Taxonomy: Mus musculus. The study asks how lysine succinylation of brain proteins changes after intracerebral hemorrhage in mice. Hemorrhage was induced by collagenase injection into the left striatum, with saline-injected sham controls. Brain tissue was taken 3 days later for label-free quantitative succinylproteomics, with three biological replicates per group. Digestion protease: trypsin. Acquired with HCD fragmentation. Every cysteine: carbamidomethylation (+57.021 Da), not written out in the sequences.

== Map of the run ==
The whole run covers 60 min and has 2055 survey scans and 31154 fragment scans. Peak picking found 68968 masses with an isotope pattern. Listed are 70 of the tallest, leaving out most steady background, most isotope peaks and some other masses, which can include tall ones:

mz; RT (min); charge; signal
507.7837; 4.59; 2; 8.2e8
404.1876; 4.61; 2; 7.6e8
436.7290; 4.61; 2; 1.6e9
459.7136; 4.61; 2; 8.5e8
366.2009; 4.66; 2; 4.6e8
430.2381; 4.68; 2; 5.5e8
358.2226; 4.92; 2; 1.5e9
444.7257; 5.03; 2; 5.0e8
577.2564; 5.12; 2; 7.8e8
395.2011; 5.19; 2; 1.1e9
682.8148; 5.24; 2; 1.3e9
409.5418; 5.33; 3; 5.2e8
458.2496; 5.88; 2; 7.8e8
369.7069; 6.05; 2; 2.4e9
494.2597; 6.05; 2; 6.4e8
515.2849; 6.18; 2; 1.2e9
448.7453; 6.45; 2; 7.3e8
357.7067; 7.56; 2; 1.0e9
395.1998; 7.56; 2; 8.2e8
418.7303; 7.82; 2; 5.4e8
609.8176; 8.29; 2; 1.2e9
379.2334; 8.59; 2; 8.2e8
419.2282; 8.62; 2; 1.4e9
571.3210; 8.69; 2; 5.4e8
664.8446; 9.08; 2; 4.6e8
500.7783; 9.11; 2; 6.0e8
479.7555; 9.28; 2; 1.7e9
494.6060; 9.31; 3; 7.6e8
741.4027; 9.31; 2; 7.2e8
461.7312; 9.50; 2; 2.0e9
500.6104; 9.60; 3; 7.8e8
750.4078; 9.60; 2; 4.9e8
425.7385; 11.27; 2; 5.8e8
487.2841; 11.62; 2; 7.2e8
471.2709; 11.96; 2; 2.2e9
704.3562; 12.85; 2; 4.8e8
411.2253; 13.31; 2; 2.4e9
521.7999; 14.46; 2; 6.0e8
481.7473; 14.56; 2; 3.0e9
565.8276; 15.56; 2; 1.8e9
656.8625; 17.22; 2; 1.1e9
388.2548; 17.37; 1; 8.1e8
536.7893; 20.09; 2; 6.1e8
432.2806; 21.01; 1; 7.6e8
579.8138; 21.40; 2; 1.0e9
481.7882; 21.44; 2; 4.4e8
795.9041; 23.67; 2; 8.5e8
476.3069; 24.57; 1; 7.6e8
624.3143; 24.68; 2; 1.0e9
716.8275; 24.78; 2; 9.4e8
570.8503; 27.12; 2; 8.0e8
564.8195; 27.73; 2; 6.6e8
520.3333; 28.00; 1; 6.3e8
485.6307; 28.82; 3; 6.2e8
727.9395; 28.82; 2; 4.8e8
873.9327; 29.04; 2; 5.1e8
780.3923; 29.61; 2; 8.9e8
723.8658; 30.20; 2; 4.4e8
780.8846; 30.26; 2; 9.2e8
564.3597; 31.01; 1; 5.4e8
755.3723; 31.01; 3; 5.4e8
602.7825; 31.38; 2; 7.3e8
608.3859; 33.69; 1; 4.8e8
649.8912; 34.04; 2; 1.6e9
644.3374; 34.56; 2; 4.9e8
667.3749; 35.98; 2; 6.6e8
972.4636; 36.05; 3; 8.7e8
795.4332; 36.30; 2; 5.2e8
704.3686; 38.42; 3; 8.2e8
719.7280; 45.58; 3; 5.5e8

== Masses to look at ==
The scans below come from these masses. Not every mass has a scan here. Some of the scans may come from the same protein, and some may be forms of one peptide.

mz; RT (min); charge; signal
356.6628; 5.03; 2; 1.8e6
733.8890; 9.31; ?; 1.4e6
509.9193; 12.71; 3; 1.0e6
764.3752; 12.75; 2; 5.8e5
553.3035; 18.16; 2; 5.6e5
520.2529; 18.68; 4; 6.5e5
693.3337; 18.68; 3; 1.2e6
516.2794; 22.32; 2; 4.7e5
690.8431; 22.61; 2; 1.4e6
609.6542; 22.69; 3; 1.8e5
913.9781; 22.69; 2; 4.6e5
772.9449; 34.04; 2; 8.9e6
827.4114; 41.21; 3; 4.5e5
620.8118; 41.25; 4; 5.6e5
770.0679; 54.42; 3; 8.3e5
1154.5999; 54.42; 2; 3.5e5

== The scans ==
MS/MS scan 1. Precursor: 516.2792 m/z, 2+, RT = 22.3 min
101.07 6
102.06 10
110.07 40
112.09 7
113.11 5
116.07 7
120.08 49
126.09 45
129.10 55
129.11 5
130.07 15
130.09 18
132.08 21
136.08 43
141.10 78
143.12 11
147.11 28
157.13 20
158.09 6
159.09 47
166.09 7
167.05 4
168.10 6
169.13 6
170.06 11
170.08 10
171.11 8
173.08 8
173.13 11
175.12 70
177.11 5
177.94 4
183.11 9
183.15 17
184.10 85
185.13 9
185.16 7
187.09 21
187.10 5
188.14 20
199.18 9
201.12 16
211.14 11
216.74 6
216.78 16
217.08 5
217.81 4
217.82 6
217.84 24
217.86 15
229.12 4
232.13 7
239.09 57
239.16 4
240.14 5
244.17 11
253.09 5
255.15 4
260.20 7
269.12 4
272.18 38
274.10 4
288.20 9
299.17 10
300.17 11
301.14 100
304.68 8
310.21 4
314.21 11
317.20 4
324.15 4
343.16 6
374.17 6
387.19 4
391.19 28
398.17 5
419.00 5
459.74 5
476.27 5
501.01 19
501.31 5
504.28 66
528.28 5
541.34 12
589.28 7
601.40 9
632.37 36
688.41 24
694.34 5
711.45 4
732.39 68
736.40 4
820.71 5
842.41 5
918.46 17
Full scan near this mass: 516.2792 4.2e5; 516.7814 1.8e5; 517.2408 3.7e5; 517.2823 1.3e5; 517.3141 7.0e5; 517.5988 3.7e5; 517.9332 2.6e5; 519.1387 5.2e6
Sequence: LWK(succ)ISER, probability 0.70
Peak identities: 102.06 imm. E, 112.09 imm. R-17, 129.11 imm. R, 158.09 y1-17, 159.09 imm. W, 175.12 y1, 272.18 a2, 300.17 b2, 374.17 y3-17, 391.19 y3, 459.74 y6^2, 504.28 y4, 528.28 b3, 732.39 y5, 918.46 y6

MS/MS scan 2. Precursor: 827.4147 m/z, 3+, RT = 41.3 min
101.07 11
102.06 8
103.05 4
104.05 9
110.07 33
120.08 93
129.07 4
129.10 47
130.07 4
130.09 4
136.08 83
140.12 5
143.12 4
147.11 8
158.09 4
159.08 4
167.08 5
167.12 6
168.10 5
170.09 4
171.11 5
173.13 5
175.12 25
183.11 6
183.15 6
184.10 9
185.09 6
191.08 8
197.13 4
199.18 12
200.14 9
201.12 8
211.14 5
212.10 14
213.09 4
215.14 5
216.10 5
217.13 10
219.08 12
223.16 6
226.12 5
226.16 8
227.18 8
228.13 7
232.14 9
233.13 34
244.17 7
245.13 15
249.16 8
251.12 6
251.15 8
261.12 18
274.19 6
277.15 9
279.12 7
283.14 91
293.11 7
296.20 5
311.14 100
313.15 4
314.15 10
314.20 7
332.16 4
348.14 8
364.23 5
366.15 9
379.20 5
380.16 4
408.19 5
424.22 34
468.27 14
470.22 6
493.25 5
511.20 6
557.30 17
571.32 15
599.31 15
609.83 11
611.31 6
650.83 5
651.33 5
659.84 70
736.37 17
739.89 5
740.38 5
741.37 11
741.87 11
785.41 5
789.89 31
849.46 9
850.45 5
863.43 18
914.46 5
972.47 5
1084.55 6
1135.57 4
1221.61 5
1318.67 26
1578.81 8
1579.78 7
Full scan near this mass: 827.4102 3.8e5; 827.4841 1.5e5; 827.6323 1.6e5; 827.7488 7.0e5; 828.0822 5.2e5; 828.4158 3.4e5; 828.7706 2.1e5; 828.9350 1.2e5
Sequence: FYLLSMFPYPSGK(succ)LHMGHVR, probability 0.99
Peak identities: 104.05 imm. M, 110.07 imm. H, 120.08 imm. F, 136.08 imm. Y, 158.09 y1-17, 167.08 PS-18 internal, 173.13 LS-28 internal, 175.12 y1, 183.11 LS-18 internal, 185.09 PS internal, 191.08 SM-28 internal, 199.18 LL-28 internal, 201.12 LS internal, 217.13 FP-28 internal, 219.08 SM internal, 223.16 LH-28 internal, 227.18 LL internal, 233.13 PY-28 internal, 245.13 FP internal, 249.16 YL-28 internal, 251.12 MF-28 internal, 251.15 LH internal, 261.12 PY internal, 274.19 y2, 277.15 YL internal, 279.12 MF internal, 283.14 a2, 311.14 b2, 348.14 SMF-18 internal, 366.15 SMF internal, 408.19 FPY internal, 424.22 b3, 468.27 y4, 470.22 PSGK(succ) internal, 599.31 y5, 611.31 y10^2, 650.83 y11-18^2, 651.33 y11-17^2, 659.84 y11^2, 736.37 y6, 741.37 y12^2, 741.87 y12^2 13C, 789.89 y13^2, 863.43 y14^2, 972.47 y16^2, 1221.61 y10, 1318.67 y11

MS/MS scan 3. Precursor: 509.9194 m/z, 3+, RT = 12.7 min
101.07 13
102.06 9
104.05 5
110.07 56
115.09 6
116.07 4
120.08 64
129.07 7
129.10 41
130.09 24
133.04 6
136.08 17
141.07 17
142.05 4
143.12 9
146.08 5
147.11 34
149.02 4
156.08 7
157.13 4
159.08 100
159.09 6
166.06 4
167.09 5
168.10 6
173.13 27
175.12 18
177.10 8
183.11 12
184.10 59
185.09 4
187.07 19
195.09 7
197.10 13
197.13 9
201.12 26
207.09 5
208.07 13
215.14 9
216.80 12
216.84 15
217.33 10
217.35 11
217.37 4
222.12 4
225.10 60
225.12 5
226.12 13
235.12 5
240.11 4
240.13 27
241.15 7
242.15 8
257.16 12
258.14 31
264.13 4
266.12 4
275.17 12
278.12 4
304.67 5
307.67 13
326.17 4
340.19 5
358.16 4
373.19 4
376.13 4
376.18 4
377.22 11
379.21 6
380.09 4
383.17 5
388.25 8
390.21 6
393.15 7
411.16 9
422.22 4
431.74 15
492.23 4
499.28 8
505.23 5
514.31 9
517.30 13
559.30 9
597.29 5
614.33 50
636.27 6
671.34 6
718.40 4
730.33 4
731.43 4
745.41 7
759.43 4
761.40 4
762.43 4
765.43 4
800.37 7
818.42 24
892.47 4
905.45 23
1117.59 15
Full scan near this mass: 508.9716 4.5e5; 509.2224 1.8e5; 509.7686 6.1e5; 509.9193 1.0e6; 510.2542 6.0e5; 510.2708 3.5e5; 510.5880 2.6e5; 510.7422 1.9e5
Sequence: DASHPQFK(succ)EIQK, probability 0.99
Peak identities: 101.07 imm. Q, 102.06 imm. E, 110.07 imm. H, 120.08 imm. F, 129.10 y1-18, 130.09 y1-17, 147.11 y1, 159.08 a2, 187.07 b2, 257.16 y2-18, 258.14 y2-17, 275.17 y2, 373.19 PQF internal, 383.17 b7-18^2, 388.25 y3, 393.15 b4-18, 411.16 b4, 499.28 y4-18, 505.23 FK(succ)E internal, 517.30 y4, 559.30 y8^2, 636.27 b6, 671.34 y10^2, 730.33 PQFK(succ)E internal, 745.41 y5, 892.47 y6, 1117.59 y8

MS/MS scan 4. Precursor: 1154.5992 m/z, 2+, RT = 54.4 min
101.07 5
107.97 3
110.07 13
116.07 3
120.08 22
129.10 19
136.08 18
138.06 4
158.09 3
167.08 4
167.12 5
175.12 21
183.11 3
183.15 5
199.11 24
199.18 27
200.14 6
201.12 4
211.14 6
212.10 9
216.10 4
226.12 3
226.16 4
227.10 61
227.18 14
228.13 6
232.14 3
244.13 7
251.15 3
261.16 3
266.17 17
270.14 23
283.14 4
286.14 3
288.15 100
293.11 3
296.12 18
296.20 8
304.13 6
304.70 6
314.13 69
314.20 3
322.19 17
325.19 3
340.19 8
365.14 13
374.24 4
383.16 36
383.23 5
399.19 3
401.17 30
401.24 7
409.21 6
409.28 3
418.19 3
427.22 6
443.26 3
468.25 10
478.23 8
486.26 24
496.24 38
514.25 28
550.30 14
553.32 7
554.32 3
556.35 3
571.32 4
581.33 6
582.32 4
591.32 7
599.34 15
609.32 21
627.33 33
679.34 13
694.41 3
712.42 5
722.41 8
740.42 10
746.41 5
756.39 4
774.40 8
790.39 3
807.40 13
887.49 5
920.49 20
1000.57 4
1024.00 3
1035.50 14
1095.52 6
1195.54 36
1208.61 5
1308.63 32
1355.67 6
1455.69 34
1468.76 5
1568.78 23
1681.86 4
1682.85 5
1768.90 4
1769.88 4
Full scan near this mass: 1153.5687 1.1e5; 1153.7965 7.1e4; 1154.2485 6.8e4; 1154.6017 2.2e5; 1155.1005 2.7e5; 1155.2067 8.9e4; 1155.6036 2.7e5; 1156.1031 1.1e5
Sequence: ILPESSILFLCDLQEK(succ)FR, probability 0.90
Peak identities: 101.07 imm. Q, 120.08 imm. F, 158.09 y1-17, 175.12 y1, 199.18 a2, 227.18 b2, 270.14 SSI-18 internal, 288.15 SSI internal, 296.12 PES-18 internal, 314.13 PES internal, 322.19 y2, 340.19 LPE internal, 374.24 ILF internal, 401.17 PESS internal, 401.24 SSIL internal, 427.22 LPES internal, 514.25 PESSI internal, 550.30 y3, 599.34 a6, 609.32 b6-18, 627.33 b6, 679.34 y4, 712.42 a7, 722.41 b7-18, 740.42 b7, 807.40 y5, 920.49 y6, 1000.57 b9, 1035.50 y7, 1195.54 y8, 1308.63 y9, 1455.69 y10, 1568.78 y11, 1681.86 y12, 1682.85 y12 13C, 1768.90 y13

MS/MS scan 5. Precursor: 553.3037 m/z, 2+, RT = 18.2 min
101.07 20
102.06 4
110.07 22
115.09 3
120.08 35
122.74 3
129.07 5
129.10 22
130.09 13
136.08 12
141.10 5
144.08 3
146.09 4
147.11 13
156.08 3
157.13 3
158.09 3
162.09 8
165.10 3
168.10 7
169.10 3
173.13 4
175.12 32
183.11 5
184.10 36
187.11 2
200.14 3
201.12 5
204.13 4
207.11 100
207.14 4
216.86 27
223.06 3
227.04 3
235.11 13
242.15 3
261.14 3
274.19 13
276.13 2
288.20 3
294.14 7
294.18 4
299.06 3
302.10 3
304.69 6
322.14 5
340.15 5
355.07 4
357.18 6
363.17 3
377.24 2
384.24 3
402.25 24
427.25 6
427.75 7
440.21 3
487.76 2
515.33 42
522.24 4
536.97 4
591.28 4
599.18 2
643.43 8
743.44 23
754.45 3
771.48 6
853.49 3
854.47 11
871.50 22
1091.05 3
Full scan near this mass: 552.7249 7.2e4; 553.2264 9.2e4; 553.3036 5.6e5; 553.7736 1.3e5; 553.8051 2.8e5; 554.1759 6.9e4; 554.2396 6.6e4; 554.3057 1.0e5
Sequence: SFQK(succ)IQVR, probability 0.99
Peak identities: 101.07 imm. Q, 120.08 imm. F, 158.09 y1-17, 175.12 y1, 207.11 a2, 235.11 b2, 242.15 IQ internal, 274.19 y2, 276.13 FQ internal, 357.18 QK(succ) internal, 363.17 b3, 384.24 y3-18, 402.25 y3, 515.33 y4, 591.28 b4, 743.44 y5, 854.47 y6-17, 871.50 y6

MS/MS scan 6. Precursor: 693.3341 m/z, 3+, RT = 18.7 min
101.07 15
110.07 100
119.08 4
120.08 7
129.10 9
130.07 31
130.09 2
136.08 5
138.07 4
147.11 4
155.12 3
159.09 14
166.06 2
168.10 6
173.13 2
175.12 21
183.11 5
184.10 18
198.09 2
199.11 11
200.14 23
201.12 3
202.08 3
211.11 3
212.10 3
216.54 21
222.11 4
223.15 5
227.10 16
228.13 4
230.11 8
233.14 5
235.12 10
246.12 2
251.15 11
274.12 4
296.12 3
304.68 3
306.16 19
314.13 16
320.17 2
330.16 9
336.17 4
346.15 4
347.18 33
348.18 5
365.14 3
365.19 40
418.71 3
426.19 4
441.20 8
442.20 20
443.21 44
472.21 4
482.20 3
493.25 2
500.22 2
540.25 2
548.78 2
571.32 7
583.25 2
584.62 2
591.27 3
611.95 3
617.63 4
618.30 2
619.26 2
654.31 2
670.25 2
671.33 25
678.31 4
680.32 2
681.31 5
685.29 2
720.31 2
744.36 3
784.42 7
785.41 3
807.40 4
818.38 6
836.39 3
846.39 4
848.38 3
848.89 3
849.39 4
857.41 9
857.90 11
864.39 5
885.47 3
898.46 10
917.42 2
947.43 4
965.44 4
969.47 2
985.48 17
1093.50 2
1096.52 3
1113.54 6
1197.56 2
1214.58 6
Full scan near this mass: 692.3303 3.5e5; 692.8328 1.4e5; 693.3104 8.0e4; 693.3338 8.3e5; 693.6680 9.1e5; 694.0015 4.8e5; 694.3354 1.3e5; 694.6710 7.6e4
Sequence: NLHPESWTQSNIK(succ)HMR, probability 0.99
Peak identities: 101.07 imm. Q, 110.07 imm. H, 159.09 imm. W, 175.12 y1, 199.11 PE-28 internal, 200.14 a2, 202.08 SN internal, 211.11 b2-17, 212.10 TQ-18 internal, 222.11 y3^2, 223.15 LH-28 internal, 227.10 PE internal, 228.13 b2, 230.11 TQ internal, 235.12 HP internal, 246.12 SW-28 internal, 251.15 LH internal, 274.12 SW internal, 296.12 PES-18 internal, 306.16 y2, 314.13 PES internal, 336.17 y4^2, 347.18 b3-18, 365.19 b3, 426.19 y3-17, 443.21 y3, 493.25 y7^2, 500.22 PESW internal, 617.63 y14^3, 654.31 y4-17, 671.33 y4, 678.31 b6, 744.36 y11^2, 784.42 y5, 818.38 b13^2, 846.39 b7-18, 848.89 y13-17^2, 849.39 y13-17^2 13C, 857.41 y13^2, 857.90 y13^2 13C, 864.39 b7, 898.46 y6, 917.42 y14-17^2, 947.43 b8-18, 965.44 b8, 985.48 y7, 1093.50 b9, 1096.52 y8-17, 1113.54 y8, 1197.56 y9-17, 1214.58 y9

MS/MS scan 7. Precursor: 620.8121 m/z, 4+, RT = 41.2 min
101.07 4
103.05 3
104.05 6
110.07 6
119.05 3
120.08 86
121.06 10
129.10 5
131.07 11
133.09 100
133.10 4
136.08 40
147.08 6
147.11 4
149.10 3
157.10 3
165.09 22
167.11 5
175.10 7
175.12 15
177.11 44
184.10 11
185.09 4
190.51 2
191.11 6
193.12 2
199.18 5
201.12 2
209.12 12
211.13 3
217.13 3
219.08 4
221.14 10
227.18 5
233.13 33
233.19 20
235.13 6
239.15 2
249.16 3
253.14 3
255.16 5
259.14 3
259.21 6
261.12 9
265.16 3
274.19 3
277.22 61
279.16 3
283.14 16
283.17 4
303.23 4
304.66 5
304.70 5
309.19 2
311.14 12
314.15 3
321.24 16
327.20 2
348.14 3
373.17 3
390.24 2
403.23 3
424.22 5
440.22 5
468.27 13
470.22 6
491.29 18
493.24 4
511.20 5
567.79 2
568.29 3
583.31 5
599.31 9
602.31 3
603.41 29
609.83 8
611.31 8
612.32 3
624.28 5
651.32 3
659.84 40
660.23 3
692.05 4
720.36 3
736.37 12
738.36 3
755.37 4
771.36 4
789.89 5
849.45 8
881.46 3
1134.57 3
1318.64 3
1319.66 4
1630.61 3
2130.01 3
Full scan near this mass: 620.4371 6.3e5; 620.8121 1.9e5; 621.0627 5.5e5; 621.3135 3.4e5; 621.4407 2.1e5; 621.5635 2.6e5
The same neutral mass as scan 2, at another charge and at about the same time. The peaks in common include that scan's y1, y2, y4, y5, y6, y10^2, y11^2 and y13^2.
Sequence: FYLLSMFPYPSGK(succ)LHMGHVR, probability 0.99
Peak identities: 104.05 imm. M, 110.07 imm. H, 120.08 imm. F, 136.08 imm. Y, 175.12 y1, 274.19 y2, 283.14 a2, 311.14 b2, 390.24 YLL internal, 424.22 b3, 440.22 y11^3, 468.27 y4, 470.22 PSGK(succ) internal, 567.79 y9^2, 568.29 y9^2 13C, 583.31 PSGK(succ)L internal, 599.31 y5, 602.31 y10-18^2, 611.31 y10^2, 651.32 y11-17^2, 659.84 y11^2, 736.37 y6, 755.37 b6, 789.89 y13^2, 849.45 y7, 1134.57 y9

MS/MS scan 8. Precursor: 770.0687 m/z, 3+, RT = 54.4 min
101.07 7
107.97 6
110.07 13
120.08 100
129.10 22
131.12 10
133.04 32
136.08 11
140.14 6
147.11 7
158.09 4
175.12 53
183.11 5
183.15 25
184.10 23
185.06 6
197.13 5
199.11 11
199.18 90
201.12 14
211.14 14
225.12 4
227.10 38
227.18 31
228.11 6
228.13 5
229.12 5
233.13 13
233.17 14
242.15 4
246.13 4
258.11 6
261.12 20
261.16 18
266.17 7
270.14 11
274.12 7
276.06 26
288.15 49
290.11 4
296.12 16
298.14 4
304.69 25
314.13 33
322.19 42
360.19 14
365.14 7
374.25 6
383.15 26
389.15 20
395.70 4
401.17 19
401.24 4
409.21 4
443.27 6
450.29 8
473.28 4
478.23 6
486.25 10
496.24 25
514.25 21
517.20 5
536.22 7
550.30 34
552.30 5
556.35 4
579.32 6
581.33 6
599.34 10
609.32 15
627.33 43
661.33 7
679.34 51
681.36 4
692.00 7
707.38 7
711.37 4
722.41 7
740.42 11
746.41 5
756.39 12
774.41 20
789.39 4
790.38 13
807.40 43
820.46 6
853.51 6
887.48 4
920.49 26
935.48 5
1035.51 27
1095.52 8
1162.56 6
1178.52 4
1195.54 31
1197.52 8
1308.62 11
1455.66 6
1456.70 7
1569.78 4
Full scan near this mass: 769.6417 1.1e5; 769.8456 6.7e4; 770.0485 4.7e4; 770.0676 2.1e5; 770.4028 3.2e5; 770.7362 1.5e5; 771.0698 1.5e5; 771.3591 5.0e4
The same neutral mass as scan 4, at another charge and at about the same time. The peaks in common include that scan's y2, y3, y4, y5, y6, y7, y8 and y9.
Sequence: ILPESSILFLCDLQEK(succ)FR, probability 0.90
Peak identities: 101.07 imm. Q, 120.08 imm. F, 133.04 imm. C(cam), 158.09 y1-17, 175.12 y1, 183.11 SI-18 internal, 183.15 LP-28 internal, 199.11 PE-28 internal, 199.18 a2, 201.12 SI internal, 211.14 LP internal, 227.10 PE internal, 227.18 b2, 229.12 DL internal, 233.17 LF-28 internal, 242.15 LQ internal, 246.13 LC-28 internal, 258.11 QE internal, 261.16 LF internal, 270.14 SSI-18 internal, 274.12 LC internal, 276.06 CD internal, 288.15 SSI internal, 296.12 PES-18 internal, 314.13 PES internal, 322.19 y2, 374.25 ILF internal, 389.15 LCD internal, 401.17 PESS internal, 401.24 SSIL internal, 514.25 PESSI internal, 536.22 FLCD internal, 550.30 y3, 599.34 a6, 609.32 b6-18, 627.33 b6, 661.33 y4-18, 679.34 y4, 722.41 b7-18, 740.42 b7, 789.39 y5-18, 790.38 y5-17, 807.40 y5, 853.51 b8, 920.49 y6, 1035.51 y7, 1178.52 y8-17, 1195.54 y8, 1308.62 y9

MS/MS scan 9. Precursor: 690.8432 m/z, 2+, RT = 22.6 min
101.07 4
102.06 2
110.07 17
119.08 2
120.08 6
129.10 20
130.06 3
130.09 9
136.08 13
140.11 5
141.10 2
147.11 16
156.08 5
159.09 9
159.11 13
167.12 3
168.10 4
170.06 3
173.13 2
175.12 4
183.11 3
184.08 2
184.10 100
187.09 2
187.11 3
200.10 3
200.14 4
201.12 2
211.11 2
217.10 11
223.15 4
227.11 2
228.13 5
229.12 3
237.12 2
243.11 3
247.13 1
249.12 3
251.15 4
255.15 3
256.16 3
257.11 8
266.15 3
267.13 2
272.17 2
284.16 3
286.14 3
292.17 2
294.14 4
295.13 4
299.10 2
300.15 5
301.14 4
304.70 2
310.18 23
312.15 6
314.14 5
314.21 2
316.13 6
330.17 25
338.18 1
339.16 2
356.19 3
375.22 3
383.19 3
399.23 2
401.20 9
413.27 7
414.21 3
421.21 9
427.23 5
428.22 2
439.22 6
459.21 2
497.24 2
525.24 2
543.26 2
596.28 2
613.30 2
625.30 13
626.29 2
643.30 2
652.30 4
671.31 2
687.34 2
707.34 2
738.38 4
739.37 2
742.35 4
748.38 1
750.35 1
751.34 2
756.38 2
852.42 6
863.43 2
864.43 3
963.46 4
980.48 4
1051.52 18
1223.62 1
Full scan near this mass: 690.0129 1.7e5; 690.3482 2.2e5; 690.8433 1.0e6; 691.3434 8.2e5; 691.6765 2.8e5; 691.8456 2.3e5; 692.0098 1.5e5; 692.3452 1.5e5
Sequence: TK(succ)AQNLWEYK, probability 0.99
Peak identities: 101.07 imm. Q, 102.06 imm. E, 129.10 y1-18, 130.09 y1-17, 136.08 imm. Y, 147.11 y1, 159.09 imm. W, 292.17 y2-18, 310.18 y2, 312.15 b2-18, 314.14 AQN internal, 330.17 b2, 356.19 QNL internal, 383.19 b3-18, 401.20 b3, 414.21 NLW internal, 421.21 y3-18, 427.23 AQNL internal, 439.22 y3, 543.26 NLWE internal, 625.30 y4, 643.30 b5, 738.38 y5, 739.37 b6-17, 756.38 b6, 852.42 y6, 963.46 y7-17, 980.48 y7, 1051.52 y8

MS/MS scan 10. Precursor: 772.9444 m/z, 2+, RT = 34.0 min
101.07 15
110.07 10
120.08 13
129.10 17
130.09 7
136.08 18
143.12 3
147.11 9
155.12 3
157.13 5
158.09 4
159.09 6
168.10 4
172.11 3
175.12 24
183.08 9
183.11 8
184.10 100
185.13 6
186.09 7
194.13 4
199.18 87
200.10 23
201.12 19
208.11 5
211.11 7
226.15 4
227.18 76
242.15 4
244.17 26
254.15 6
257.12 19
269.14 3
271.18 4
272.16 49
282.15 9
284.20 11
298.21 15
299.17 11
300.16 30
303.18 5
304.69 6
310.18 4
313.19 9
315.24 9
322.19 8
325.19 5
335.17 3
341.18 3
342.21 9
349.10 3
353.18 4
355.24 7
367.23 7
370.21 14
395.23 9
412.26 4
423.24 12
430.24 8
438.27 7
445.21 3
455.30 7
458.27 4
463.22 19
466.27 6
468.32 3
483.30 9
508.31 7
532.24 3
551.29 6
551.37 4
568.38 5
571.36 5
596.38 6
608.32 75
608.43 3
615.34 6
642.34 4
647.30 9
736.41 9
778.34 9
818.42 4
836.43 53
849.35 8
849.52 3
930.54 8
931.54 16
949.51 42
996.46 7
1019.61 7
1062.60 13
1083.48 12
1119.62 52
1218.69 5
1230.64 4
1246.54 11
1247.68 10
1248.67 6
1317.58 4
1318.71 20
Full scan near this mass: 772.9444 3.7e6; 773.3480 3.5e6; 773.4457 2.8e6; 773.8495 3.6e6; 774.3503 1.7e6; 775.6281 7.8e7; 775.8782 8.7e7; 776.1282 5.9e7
Sequence: LLAQGLIK(succ)GQTFR, probability 0.99
Peak identities: 101.07 imm. Q, 120.08 imm. F, 157.13 LA-28 internal, 158.09 y1-17, 172.11 AQ-28 internal, 175.12 y1, 185.13 LA internal, 186.09 QG internal, 199.18 a2, 200.10 AQ internal, 227.18 b2, 257.12 AQG internal, 284.20 GLI internal, 298.21 b3, 299.17 QGL internal, 313.19 LAQ internal, 322.19 y2, 370.21 LAQG internal, 412.26 QGLI internal, 423.24 y3, 455.30 a5, 466.27 b5-17, 483.30 b5, 551.29 y4, 568.38 a6, 596.38 b6, 608.32 y5, 615.34 y10-18^2, 818.42 y6-18, 836.43 y6, 949.51 y7, 1062.60 y8, 1119.62 y9, 1230.64 y10-17, 1247.68 y10, 1318.71 y11

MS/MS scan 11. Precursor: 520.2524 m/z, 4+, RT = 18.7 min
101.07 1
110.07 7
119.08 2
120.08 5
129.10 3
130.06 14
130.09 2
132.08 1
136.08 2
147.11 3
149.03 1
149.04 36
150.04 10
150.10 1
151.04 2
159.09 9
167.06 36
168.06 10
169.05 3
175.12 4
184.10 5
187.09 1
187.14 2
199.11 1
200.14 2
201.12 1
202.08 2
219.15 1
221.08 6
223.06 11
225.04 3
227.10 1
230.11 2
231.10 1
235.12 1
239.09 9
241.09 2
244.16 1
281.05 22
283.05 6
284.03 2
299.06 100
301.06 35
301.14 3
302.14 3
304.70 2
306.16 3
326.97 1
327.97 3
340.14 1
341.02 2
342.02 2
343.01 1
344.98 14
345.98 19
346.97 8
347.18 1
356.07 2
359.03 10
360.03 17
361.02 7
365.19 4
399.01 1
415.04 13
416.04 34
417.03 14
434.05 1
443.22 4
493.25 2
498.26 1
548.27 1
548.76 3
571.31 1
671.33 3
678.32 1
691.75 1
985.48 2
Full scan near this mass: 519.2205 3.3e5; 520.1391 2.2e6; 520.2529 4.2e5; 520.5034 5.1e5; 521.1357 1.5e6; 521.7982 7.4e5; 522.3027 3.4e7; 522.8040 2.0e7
Same neutral mass as scan 6, at another charge and at about the same time. The peaks in common include that scan's b3, b6, y1, y2, y3, y4, y7 and y7^2.
Sequence: NLHPESWTQSNIK(succ)HMR, probability 0.90
Peak identities: 101.07 imm. Q, 110.07 imm. H, 159.09 imm. W, 175.12 y1, 200.14 a2, 306.16 y2, 347.18 b3-18, 365.19 b3, 443.22 y3, 493.25 y7^2, 548.27 y8-18^2, 548.76 y8-17^2, 671.33 y4, 678.32 b6, 985.48 y7

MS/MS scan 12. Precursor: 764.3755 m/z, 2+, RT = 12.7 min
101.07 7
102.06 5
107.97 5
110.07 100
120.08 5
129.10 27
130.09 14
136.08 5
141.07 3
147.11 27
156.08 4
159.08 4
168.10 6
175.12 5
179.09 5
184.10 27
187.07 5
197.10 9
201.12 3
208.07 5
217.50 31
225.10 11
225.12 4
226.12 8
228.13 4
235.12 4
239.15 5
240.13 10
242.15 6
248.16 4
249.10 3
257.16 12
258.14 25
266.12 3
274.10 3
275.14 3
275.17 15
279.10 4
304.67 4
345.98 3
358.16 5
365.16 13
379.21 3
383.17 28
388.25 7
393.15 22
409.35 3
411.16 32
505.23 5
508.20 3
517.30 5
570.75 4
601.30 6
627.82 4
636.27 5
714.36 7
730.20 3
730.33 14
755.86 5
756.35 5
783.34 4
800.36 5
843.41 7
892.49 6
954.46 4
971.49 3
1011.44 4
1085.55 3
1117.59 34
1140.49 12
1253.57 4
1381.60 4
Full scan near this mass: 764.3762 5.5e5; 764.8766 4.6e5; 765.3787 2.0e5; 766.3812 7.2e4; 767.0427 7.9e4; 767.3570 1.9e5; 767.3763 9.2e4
The same neutral mass as scan 3, in a different charge state and at about the same time. Shared peaks include that scan's b4, b6, y1, y2, y3, y4, y6 and y8.
Sequence: DASHPQFK(succ)EIQK, probability 0.99
Peak identities: 101.07 imm. Q, 102.06 imm. E, 110.07 imm. H, 120.08 imm. F, 129.10 y1-18, 130.09 y1-17, 147.11 y1, 159.08 a2, 187.07 b2, 197.10 SH-28 internal, 225.10 SH internal, 226.12 PQ internal, 235.12 HP internal, 242.15 IQ internal, 257.16 y2-18, 258.14 y2-17, 274.10 b3, 275.17 y2, 358.16 K(succ)E internal, 383.17 b7-18^2, 388.25 y3, 393.15 b4-18, 411.16 b4, 517.30 y4, 570.75 b9^2, 601.30 PQFK(succ) internal, 627.82 y9^2, 636.27 b6, 730.33 PQFK(succ)E internal, 755.86 parent-17^2, 783.34 b7, 892.49 y6, 1011.44 b8, 1117.59 y8, 1140.49 b9, 1253.57 b10

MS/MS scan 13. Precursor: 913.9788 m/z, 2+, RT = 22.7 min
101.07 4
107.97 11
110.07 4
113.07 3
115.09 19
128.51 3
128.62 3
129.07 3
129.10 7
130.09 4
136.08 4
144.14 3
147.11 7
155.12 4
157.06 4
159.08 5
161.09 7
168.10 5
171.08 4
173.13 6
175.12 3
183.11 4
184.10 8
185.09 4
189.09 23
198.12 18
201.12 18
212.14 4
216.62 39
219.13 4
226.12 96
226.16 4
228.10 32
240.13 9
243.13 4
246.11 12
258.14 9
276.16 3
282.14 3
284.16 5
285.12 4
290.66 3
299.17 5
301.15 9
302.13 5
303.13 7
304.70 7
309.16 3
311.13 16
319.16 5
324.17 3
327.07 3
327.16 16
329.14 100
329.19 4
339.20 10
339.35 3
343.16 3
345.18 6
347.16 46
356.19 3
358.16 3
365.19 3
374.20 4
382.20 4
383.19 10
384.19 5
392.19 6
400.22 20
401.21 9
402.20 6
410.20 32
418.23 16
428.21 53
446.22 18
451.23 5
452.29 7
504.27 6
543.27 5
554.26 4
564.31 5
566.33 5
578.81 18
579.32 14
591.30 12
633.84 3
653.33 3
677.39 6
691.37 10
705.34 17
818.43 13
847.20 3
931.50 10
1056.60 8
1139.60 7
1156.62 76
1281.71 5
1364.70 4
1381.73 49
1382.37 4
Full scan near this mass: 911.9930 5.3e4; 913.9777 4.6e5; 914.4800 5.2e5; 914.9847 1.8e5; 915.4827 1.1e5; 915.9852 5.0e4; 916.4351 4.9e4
Sequence: TSGTVPQPQLLNSK(succ)EK, probability 0.99
Peak identities: 101.07 imm. Q, 129.10 y1-18, 130.09 y1-17, 147.11 y1, 159.08 GT internal, 161.09 a2, 171.08 b2-18, 173.13 TV-28 internal, 183.11 TV-18 internal, 189.09 b2, 198.12 PQ-28 internal, 201.12 TV internal, 226.12 PQ internal, 228.10 b3-18, 246.11 b3, 258.14 y2-18, 276.16 y2, 319.16 a4, 329.14 b4-18, 339.20 PQL internal, 345.18 SGTV internal, 347.16 b4, 358.16 K(succ)E internal, 418.23 a5, 428.21 b5-18, 446.22 b5, 451.23 PQPQ internal, 452.29 PQLL internal, 504.27 y3, 543.27 b6, 564.31 PQPQL internal, 566.33 PQLLN internal, 578.81 y9^2, 591.30 y4, 633.84 y10-18^2, 653.33 b7-18, 677.39 PQPQLL internal, 691.37 y11^2, 705.34 y5, 818.43 y6, 931.50 y7, 1139.60 y9-17, 1156.62 y9, 1364.70 y11-17, 1381.73 y11

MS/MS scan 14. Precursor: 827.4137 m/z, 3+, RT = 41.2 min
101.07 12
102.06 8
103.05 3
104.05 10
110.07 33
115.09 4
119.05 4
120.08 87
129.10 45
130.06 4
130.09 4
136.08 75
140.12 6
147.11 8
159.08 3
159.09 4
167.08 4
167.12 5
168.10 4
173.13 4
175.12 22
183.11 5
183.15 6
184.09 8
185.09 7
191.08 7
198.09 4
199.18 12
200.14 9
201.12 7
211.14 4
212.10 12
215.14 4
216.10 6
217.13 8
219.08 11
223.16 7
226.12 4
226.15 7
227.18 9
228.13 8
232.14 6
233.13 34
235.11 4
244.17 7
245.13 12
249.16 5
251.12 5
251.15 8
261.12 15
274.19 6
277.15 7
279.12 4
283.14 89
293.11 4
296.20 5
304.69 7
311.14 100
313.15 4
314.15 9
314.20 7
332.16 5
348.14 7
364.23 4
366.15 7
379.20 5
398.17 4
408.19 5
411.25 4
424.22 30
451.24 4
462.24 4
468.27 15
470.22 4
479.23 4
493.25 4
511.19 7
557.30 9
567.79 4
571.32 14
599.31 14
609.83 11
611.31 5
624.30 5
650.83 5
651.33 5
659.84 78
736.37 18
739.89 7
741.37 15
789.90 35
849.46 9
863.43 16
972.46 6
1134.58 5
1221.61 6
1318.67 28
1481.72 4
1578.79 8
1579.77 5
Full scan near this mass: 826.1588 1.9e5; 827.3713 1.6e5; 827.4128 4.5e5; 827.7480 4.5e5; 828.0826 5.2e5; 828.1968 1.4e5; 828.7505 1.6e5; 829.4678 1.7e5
Same neutral mass as scan 7, at another charge and at about the same time. Shared peaks include scan 7's y5, y6, y7, y9, y9^2, y10^2, y11^2 and y13^2.
Sequence: FYLLSMFPYPSGK(succ)LHMGHVR, probability 0.99
Peak identities: 104.05 imm. M, 110.07 imm. H, 120.08 imm. F, 136.08 imm. Y, 167.08 PS-18 internal, 173.13 LS-28 internal, 175.12 y1, 183.11 LS-18 internal, 185.09 PS internal, 191.08 SM-28 internal, 199.18 LL-28 internal, 201.12 LS internal, 217.13 FP-28 internal, 219.08 SM internal, 223.16 LH-28 internal, 227.18 LL internal, 233.13 PY-28 internal, 245.13 FP internal, 249.16 YL-28 internal, 251.12 MF-28 internal, 251.15 LH internal, 261.12 PY internal, 274.19 y2, 277.15 YL internal, 279.12 MF internal, 283.14 a2, 296.20 LLS-18 internal, 311.14 b2, 314.15 LSM-18 internal, 314.20 LLS internal, 332.16 LSM internal, 348.14 SMF-18 internal, 366.15 SMF internal, 408.19 FPY internal, 411.25 y3, 424.22 b3, 451.24 y4-17, 468.27 y4, 470.22 PSGK(succ) internal, 479.23 LSMF internal, 567.79 y9^2, 599.31 y5, 611.31 y10^2, 650.83 y11-18^2, 651.33 y11-18^2 13C, 659.84 y11^2, 736.37 y6, 741.37 y12^2, 789.90 y13^2, 849.46 y7, 863.43 y14^2, 972.46 y16^2, 1134.58 y9, 1221.61 y10, 1318.67 y11, 1481.72 y12, 1578.79 y13

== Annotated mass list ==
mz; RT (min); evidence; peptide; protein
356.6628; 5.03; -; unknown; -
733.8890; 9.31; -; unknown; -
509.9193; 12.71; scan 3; DASHPQFK(succ)EIQK; Isoc2a
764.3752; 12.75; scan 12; DASHPQFK(succ)EIQK; Isoc2a
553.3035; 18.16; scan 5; SFQK(succ)IQVR; Rps7
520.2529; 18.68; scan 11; NLHPESWTQSNIK(succ)HMR; Lars2
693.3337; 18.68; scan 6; NLHPESWTQSNIK(succ)HMR; Lars2
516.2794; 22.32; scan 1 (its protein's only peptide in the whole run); LWK(succ)ISER (uncertain); Ppp2r2a (or a close relative), if the peptide is right (rests on one peptide)
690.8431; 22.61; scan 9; TK(succ)AQNLWEYK; Lars2
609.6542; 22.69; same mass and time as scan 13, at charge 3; TSGTVPQPQLLNSK(succ)EK; Lars2
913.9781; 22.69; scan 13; TSGTVPQPQLLNSK(succ)EK; Lars2
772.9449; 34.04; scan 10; LLAQGLIK(succ)GQTFR; Lars2
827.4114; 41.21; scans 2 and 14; FYLLSMFPYPSGK(succ)LHMGHVR; Lars2
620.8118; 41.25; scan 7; FYLLSMFPYPSGK(succ)LHMGHVR; Lars2
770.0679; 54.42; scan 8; ILPESSILFLCDLQEK(succ)FR; Isoc2a
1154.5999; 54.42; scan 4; ILPESSILFLCDLQEK(succ)FR; Isoc2a

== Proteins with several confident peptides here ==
- Scans 2, 6, 7, 9, 10, 11, 13 and 14: 5 peptides of Probable leucine--tRNA ligase, mitochondrial (Lars2, Q8VDC0). These scans cover residues 83-102, 142-157, 592-604 and 706-731 of its 902 residues.
- Scans 3, 4, 8 and 12: 2 peptides of Isochorismatase domain-containing protein 2A (Isoc2a, P85094). These scans cover residues 11-28 and 171-182 of its 206 residues.